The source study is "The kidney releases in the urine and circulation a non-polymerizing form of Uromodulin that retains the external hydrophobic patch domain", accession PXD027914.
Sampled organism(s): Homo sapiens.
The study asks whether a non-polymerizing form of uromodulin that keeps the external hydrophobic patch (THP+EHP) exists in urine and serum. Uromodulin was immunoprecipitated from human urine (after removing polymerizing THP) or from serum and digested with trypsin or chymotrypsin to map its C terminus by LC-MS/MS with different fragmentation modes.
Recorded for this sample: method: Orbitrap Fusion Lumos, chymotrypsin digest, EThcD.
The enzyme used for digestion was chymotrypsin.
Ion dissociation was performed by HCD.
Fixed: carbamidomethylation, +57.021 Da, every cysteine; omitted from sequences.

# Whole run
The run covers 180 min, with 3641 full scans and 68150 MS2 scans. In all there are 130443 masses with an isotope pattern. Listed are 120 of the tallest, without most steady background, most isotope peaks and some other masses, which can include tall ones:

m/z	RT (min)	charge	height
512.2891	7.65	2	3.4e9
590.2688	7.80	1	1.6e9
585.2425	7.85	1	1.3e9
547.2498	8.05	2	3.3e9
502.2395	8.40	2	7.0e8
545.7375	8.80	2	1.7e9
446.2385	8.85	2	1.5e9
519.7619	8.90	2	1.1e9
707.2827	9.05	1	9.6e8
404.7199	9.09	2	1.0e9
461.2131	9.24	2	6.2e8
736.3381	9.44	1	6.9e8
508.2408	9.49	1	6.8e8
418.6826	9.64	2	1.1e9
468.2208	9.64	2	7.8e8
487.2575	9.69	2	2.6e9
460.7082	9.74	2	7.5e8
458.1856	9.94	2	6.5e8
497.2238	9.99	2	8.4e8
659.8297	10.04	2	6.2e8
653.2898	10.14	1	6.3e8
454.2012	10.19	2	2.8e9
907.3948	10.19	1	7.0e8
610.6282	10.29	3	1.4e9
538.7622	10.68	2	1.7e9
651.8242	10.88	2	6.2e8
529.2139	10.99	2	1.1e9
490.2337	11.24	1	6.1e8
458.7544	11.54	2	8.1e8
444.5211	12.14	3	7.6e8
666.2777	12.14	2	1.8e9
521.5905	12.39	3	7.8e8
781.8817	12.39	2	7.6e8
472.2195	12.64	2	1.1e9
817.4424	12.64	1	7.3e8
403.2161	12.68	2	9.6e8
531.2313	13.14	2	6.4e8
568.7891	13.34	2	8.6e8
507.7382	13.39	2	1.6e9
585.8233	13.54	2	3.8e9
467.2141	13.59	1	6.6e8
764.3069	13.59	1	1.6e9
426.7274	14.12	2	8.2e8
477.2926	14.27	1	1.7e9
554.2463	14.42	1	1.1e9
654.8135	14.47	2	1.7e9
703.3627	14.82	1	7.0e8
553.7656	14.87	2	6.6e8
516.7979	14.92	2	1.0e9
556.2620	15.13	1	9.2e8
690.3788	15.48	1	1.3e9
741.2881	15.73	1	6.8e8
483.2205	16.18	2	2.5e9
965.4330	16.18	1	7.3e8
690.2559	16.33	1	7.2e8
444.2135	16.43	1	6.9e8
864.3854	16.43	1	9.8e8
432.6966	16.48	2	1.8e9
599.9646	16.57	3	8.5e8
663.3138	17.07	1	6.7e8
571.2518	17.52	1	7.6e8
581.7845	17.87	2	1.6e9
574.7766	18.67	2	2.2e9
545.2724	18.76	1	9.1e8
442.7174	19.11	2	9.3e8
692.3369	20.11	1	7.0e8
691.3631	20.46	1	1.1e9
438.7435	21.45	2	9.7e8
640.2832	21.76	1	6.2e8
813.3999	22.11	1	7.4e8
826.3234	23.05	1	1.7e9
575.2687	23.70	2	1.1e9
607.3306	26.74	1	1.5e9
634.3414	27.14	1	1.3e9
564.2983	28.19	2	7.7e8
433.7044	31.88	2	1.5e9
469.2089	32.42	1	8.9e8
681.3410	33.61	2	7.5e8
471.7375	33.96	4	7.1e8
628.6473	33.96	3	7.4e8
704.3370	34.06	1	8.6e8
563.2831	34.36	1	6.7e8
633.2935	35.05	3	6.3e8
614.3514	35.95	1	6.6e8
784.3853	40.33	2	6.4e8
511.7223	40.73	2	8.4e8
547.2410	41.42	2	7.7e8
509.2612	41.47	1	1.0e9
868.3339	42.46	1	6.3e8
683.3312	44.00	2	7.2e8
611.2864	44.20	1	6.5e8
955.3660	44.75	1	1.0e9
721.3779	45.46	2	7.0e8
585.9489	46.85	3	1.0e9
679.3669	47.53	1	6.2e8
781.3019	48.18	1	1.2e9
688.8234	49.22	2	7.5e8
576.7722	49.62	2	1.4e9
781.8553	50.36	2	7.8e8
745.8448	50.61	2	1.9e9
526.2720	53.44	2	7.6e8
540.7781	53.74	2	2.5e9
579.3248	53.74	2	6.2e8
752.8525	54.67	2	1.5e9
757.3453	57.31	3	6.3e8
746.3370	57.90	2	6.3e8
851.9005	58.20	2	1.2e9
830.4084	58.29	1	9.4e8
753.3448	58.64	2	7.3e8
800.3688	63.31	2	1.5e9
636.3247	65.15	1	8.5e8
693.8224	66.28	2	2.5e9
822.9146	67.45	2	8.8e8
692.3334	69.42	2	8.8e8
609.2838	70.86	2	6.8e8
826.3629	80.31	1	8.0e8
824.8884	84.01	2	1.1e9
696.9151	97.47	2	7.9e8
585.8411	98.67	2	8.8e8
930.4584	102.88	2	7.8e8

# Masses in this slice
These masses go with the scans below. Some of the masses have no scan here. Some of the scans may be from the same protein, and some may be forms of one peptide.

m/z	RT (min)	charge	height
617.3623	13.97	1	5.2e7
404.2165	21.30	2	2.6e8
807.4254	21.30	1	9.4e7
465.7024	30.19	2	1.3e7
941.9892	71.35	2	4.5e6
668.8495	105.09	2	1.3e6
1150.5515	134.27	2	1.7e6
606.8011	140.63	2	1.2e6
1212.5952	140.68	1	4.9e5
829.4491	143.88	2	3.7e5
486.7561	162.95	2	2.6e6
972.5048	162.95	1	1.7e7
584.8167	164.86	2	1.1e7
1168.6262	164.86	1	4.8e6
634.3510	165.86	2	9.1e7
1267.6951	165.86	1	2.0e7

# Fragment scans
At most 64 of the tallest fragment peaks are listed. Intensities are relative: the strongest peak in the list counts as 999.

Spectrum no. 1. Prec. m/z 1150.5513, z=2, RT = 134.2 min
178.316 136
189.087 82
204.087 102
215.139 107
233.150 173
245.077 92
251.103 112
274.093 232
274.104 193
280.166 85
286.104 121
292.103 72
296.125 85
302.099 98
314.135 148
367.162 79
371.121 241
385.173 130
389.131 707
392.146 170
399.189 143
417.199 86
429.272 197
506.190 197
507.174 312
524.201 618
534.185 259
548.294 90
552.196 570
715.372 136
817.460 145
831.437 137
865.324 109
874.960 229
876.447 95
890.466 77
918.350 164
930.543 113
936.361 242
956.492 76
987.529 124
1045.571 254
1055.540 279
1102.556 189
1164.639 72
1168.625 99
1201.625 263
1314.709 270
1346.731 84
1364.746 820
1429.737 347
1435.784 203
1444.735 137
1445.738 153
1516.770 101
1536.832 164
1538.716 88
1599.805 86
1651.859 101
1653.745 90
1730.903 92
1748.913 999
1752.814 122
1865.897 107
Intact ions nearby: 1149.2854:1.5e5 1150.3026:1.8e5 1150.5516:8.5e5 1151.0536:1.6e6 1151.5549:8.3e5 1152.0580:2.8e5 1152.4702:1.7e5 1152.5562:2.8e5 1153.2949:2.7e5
Peak annotations:
1748.913	y17+
1364.746	y13+
389.131	b4+
524.201	a5+
552.196	b5+
1055.540	y10+
534.185	b5-H2O+
936.361	b9+
371.121	b4-H2O+
874.960	y17++
1435.784	y14+
274.104	b3+
233.150	y2+
918.350	b9-H2O+
1536.832	y15+
314.135	int. PDT
385.173	int. PDTA
1752.814	b17+
865.324	b8+
215.139	y2-H2O+
1865.897	b18+
1651.859	y16+
1168.625	y11+
302.099	int. GED
1730.903	y17-H2O+
245.077	int. ED
1653.745	b16+
548.294	y5+
1538.716	b15+
417.199	y4-H2O+
296.125	int. PDT-H2O
1346.731	y13-H2O+
189.087	int. ST
956.492	y18++
Sequence: SGEDYPDTAPVIHGVDVIN[Deamidated]STL
Conf.: firm
Other contenders: n/a
Protein: Neural cell adhesion molecule L1-like protein (CHL1, O00533)

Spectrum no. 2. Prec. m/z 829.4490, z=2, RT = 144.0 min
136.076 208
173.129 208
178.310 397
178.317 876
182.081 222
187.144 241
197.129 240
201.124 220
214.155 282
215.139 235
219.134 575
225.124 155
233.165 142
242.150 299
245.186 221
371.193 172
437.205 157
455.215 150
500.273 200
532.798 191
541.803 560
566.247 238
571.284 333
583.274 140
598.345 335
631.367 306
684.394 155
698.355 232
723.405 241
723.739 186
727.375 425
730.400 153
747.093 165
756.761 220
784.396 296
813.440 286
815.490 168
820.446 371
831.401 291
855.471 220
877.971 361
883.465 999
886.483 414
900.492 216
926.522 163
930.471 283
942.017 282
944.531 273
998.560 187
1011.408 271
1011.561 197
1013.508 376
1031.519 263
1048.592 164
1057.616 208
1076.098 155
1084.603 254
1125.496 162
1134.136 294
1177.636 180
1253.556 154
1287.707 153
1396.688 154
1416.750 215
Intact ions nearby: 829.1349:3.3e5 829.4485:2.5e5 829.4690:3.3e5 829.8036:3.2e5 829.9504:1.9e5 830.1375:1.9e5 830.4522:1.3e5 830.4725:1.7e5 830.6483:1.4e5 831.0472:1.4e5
Peak annotations:
820.446	precursor-H2O++
631.367	y5+
242.150	b2+
214.155	a2+
944.531	y8+
698.355	b12-H2O++
245.186	y2+
1416.750	y12+
1057.616	y9+
500.273	int. LKEE
371.193	b3+
815.490	y7+
926.522	y8-H2O+
225.124	b2-NH3+
1396.688	b12-NH3+
1287.707	y11+
455.215	b4-NH3+
583.274	b5-H2O+
Sequence: QLETEIEALKEELL
Conf.: firm
Other contenders: n/a
Protein: Keratin, type I cytoskeletal 18 (KRT18, P05783) (or a close relative)
Looks chimeric with: RADLDGVGVKALLETSEKITAVSL (3+), giving y2+ 219.134, b5+ 571.284, b7+ 727.375, b8+ 784.396, b9+ 883.465, b10+ 1011.561, y10+ 1048.592, y11+ 1177.636

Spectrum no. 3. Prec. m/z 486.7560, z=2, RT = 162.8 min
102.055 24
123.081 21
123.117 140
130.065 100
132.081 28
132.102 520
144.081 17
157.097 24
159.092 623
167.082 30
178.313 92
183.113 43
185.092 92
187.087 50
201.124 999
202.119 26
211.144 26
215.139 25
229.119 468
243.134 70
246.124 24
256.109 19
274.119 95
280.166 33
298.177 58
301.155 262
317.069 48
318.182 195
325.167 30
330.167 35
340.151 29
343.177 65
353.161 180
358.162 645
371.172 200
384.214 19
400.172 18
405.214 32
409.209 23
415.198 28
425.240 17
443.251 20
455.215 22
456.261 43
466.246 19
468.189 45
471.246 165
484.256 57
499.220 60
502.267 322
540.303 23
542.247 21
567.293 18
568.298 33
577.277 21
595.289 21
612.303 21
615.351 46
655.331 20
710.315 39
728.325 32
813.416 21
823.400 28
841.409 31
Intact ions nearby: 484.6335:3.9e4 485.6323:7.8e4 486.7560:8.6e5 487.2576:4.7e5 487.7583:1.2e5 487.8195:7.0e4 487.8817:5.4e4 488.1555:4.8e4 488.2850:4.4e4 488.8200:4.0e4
Peak annotations:
201.124	a2+
358.162	b3+
159.092	immonium W
132.102	y1+
229.119	b2+
502.267	y4+
371.172	int. PSW
318.182	y2+
353.161	int. PSW-H2O
471.246	b4+
274.119	int. SW
185.092	int. PS
243.134	int. LE
298.177	int. LPS
484.256	y4-H2O+
615.351	y5+
330.167	a3+
568.298	b5+
280.166	int. LPS-H2O
405.214	y3+
841.409	b7+
167.082	int. PS-H2O
340.151	b3-H2O+
823.400	b7-H2O+
211.144	int. LP
215.139	int. LE-CO
246.124	int. SW-CO
102.055	immonium E
157.097	int. PS-CO
540.303	a5+
813.416	a7+
655.331	b6+
443.251	a4+
256.109	int. SW-H2O
Sequence: DLELPSWL
Conf.: firm
Other contenders: n/a
Protein: Ganglioside GM2 activator (GM2A, P17900)

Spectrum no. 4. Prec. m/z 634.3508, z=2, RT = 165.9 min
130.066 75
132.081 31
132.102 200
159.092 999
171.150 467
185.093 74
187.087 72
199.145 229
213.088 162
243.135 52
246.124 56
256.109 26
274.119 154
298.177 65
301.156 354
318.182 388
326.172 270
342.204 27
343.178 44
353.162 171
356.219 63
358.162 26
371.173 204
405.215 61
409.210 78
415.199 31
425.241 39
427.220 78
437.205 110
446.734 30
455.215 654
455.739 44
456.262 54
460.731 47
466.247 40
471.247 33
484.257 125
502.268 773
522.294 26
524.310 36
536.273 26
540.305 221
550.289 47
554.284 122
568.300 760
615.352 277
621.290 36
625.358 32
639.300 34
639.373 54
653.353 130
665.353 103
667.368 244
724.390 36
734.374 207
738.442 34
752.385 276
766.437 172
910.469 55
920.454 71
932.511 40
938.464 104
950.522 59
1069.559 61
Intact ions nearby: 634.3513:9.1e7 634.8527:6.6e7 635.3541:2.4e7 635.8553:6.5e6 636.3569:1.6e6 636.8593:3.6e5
Against scan 3, the neutral mass is about 295.19 Da heavier. The peaks in common include that scan's y1+, y2+, y3+, y4+ and y5+. Shifted by that mass: scan 3's b2+ to 524.310 (b5+ here), b3+ to 653.353 (b6+ here), b4+ to 766.437 (b7+ here), b6+ to 950.522 (b9+ here).
Peak annotations:
159.092	immonium W
502.268	y4+
568.300	int. PDLEL
455.215	int. PDLE
171.150	a2+
318.182	y2+
615.352	y5+
326.172	int. PDL
199.145	b2+
371.173	int. PSW
132.102	y1+
766.437	b7+
353.162	int. PSW-H2O
213.088	int. PD
274.119	int. SW
653.353	b6+
484.257	y4-H2O+
665.353	int. PDLELP
427.220	int. ELPS
185.093	int. PS
298.177	int. LPS
356.219	int. LEL
405.215	y3+
1069.559	y9+
950.522	b9+
246.124	int. SW-CO
243.135	int. LE
932.511	b9-H2O+
425.241	int. VPDL
524.310	b5+
738.442	a7+
471.247	int. DLEL
625.358	a6+
358.162	int. DLE
256.109	int. SW-H2O
Sequence: VVPDLELPSWL
Conf.: firm
Other contenders: n/a
Protein: Ganglioside GM2 activator (GM2A, P17900)

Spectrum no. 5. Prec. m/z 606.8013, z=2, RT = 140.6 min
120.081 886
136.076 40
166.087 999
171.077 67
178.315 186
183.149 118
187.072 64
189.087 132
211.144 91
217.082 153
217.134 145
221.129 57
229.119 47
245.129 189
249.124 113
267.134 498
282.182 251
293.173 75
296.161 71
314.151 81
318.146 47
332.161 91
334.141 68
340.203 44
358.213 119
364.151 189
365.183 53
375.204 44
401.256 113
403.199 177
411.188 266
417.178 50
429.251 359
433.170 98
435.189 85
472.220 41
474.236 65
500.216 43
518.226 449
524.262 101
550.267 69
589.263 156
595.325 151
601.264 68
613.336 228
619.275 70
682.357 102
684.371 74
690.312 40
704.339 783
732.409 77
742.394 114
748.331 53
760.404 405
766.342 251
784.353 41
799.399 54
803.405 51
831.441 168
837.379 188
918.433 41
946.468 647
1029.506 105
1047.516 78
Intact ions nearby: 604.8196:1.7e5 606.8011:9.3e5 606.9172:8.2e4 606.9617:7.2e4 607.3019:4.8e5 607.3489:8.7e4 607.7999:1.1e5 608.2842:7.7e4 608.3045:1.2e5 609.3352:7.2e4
Peak annotations:
166.087	y1+
120.081	immonium F
946.468	b9+
267.134	y2+
518.226	int. PSFAD
760.404	b7+
429.251	b4+
282.182	int. PIA
766.342	y7-H2O+
613.336	b6+
245.129	b2+
364.151	y3-H2O+
837.379	y8-H2O+
403.199	int. APSF
831.441	b8+
217.082	int. DT
595.325	b6-H2O+
217.134	a2+
189.087	int. DT-CO
358.213	b3+
183.149	int. PI-CO
742.394	b7-H2O+
249.124	y2-H2O+
401.256	a4+
1029.506	b10-H2O+
332.161	int. PSF
211.144	int. PI
435.189	y4-H2O+
314.151	int. PSF-H2O
1047.516	b10+
732.409	a7+
619.275	int. PSFADT
334.141	int. FAD
187.072	int. AD
340.203	b3-H2O+
784.353	y7+
Sequence: FPIAPSFADTF
Conf.: good
Other contenders: n/a

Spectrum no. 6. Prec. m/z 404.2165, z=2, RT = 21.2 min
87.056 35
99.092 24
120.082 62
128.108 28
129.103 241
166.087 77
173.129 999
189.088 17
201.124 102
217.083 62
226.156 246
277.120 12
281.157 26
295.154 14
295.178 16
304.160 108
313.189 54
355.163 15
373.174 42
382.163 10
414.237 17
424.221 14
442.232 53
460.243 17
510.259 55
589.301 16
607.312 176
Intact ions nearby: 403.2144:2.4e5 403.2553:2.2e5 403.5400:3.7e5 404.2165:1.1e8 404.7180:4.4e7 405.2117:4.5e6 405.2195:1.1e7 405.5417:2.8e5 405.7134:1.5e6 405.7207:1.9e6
Peak annotations:
173.129	a2+
226.156	int. PK
607.312	y5+
304.160	y5++
201.124	b2+
166.087	y1+
217.083	int. SE
120.082	immonium F
510.259	y4+
313.189	int. PKS
442.232	int. PKSE
189.088	int. SE-CO
589.301	y5-H2O+
295.178	int. PKS-H2O
295.154	y5-H2O++
277.120	y2-H2O+
382.163	y3+
Sequence: SLPKSEF
Conf.: firm
Other contenders: n/a
Protein: Ganglioside GM2 activator (GM2A, P17900)

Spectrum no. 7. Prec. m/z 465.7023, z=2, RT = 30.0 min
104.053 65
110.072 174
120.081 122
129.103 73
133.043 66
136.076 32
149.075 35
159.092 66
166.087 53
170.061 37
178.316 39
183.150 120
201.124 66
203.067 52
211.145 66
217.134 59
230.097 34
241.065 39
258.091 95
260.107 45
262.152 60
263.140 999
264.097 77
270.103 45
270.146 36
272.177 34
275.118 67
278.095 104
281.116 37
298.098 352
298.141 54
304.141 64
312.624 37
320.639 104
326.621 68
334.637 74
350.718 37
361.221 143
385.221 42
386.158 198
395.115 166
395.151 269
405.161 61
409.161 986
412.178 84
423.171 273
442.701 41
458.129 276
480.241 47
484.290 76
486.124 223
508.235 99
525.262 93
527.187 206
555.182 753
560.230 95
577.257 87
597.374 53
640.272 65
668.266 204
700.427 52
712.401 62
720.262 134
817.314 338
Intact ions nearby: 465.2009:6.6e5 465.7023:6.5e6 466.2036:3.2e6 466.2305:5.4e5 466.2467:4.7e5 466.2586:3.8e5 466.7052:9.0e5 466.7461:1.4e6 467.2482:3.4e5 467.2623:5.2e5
Peak annotations:
263.140	y2+
409.161	y6++
555.182	int. PCHC
298.098	int. CH
817.314	y6+
458.129	int. CHC
423.171	y3+
395.151	int. PCH
668.266	b5+
110.072	immonium H
720.262	y5+
120.081	immonium F
183.150	a2+
508.235	b4+
560.230	y4+
258.091	int. PC
334.637	b5++
211.145	b2+
133.043	immonium C(cam)
640.272	a5+
405.161	y3-H2O+
166.087	y1+
480.241	a4+
270.103	int. CH-CO
230.097	int. PC-CO
Sequence: LPCHCPF
Conf.: firm
Other contenders: n/a
Protein: Ganglioside GM2 activator (GM2A, P17900)

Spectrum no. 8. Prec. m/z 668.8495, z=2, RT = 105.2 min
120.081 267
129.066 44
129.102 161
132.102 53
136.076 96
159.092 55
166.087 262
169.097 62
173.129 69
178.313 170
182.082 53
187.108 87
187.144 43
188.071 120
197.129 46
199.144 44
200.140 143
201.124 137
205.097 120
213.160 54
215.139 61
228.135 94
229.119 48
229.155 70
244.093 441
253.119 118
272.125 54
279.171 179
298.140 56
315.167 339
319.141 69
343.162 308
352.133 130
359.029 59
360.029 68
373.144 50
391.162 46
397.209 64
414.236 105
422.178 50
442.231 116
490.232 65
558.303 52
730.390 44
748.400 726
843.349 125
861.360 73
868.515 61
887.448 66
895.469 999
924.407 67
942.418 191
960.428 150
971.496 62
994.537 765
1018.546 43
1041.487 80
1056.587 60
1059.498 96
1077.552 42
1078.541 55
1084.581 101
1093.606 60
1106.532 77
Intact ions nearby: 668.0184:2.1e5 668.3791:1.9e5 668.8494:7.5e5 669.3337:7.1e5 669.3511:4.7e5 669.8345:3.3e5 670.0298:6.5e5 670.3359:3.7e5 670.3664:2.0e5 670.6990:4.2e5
Peak annotations:
895.469	y7+
994.537	y8+
748.400	y6+
244.093	b3+
315.167	a4+
343.162	b4+
120.081	immonium F
166.087	y1+
201.124	int. IS
253.119	y2+
442.231	b5+
414.236	a5+
1084.581	b10+
173.129	int. IS-CO
971.496	b9+
1056.587	a10+
1093.606	y9+
272.125	int. GDV
730.390	y6-H2O+
199.144	int. VV
129.066	b2+
Sequence: AGDVVFPREISF
Conf.: firm
Other contenders: n/a
Protein: Neural cell adhesion molecule L1-like protein (CHL1, O00533)

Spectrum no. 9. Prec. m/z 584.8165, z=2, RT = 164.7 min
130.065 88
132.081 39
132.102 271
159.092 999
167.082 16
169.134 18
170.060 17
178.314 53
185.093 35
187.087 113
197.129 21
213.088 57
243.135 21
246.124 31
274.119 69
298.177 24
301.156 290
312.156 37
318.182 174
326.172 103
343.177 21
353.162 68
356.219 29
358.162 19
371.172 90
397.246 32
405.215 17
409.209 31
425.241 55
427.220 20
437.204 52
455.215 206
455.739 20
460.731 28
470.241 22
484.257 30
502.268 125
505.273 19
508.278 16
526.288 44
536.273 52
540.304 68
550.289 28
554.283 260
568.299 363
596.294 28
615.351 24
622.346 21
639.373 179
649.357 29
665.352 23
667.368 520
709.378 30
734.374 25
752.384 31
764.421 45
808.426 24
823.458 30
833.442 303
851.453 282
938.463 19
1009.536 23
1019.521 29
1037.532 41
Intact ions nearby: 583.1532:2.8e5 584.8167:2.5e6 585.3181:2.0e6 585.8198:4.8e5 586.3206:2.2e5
Relative to scan 4, the neutral mass is about 99.07 Da lighter. Shared peaks include scan 4's y1+, y2+, y3+, y4+ and y5+. Shifted by that mass: that scan's b5+ to 425.241 (b4+ here), b6+ to 554.283 (b5+ here), b7+ to 667.368 (b6+ here), b9+ to 851.453 (b8+ here).
Peak annotations:
159.092	immonium W
667.368	b6+
568.299	int. PDLEL
833.442	b8-H2O+
851.453	b8+
132.102	y1+
554.283	b5+
455.215	int. PDLE
639.373	a6+
318.182	y2+
502.268	y4+
326.172	int. PDL
371.172	int. PSW
274.119	int. SW
353.162	int. PSW-H2O
213.088	int. PD
425.241	b4+
536.273	b5-H2O+
764.421	b7+
526.288	a5+
1037.532	b9+
312.156	b3+
185.093	int. PS
397.246	a4+
246.124	int. SW-CO
484.257	y4-H2O+
823.458	a8+
649.357	b6-H2O+
356.219	int. LEL
1019.521	b9-H2O+
298.177	int. LPS
615.351	y5+
1009.536	a9+
665.352	int. PDLELP
197.129	b2+
243.135	int. LE
427.220	int. ELPS
358.162	int. DLE
169.134	a2+
405.215	y3+
167.082	int. PS-H2O
Sequence: VPDLELPSWL
Conf.: firm
Other contenders: n/a
Protein: Ganglioside GM2 activator (GM2A, P17900)

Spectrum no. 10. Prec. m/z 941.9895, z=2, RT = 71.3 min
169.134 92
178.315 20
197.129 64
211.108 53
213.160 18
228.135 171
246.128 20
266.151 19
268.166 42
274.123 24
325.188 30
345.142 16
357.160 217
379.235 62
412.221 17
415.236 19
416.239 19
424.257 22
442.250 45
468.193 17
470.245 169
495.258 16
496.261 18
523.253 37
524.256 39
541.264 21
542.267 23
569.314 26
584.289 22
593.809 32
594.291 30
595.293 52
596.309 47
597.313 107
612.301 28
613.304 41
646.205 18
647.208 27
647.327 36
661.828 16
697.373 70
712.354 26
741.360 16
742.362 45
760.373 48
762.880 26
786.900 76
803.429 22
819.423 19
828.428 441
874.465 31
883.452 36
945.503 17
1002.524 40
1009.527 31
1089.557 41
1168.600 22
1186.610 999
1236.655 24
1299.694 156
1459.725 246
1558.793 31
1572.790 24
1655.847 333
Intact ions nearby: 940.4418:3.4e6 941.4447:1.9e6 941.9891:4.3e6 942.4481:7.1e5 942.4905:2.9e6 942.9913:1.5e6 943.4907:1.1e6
Peak annotations:
1186.610	y12+
828.428	y16++
1655.847	y16+
1459.725	y14+
357.160	int. PVC
228.135	b2+
470.245	int. PVCL
1299.694	y13+
169.134	int. PV-CO
697.373	b6+
197.129	int. PV
211.108	b2-NH3+
1089.557	y11+
1002.524	y10+
647.327	y6+
883.452	y17-H2O++
593.809	y12++
1558.793	y15+
874.465	y8+
325.188	b3+
1236.655	b12+
274.123	int. CL
1168.600	y12-H2O+
424.257	b4+
803.429	y7+
584.289	b5+
246.128	int. CL-CO
819.423	y16-H2O++
945.503	y9+
Sequence: VQPVCLPSGAARPSETTL
Conf.: firm
Other contenders: n/a
Protein: Coagulation factor XII (F12, P00748)

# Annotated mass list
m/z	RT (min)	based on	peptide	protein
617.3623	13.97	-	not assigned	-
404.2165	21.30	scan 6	SLPKSEF	GM2A
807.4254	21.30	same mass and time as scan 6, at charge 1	SLPKSEF	GM2A
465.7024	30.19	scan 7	LPCHCPF	GM2A
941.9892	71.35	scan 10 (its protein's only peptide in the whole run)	VQPVCLPSGAARPSETTL	F12 (rests on one peptide)
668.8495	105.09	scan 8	AGDVVFPREISF	CHL1
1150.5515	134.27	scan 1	SGEDYPDTAPVIHGVDVIN[Deamidated]STL	CHL1
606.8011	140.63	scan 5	FPIAPSFADTF	-
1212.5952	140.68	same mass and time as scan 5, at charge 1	FPIAPSFADTF	-
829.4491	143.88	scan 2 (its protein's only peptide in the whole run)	QLETEIEALKEELL	KRT18 (or a close relative) (rests on one peptide)
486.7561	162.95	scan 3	DLELPSWL	GM2A
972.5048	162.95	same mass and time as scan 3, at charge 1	DLELPSWL	GM2A
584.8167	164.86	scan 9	VPDLELPSWL	GM2A
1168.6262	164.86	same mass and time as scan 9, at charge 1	VPDLELPSWL	GM2A
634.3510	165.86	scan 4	VVPDLELPSWL	GM2A
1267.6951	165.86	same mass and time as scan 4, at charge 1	VVPDLELPSWL	GM2A

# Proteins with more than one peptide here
- Scans 1 and 8: 2 peptides of Neural cell adhesion molecule L1-like protein (CHL1, O00533). These scans cover residues 377-388 and 804-825 of its 1208 residues.
- Scans 3, 4, 6, 7 and 9: 5 peptides of Ganglioside GM2 activator (GM2A, P17900). These scans cover residues 134-140 and 146-163 of its 193 residues.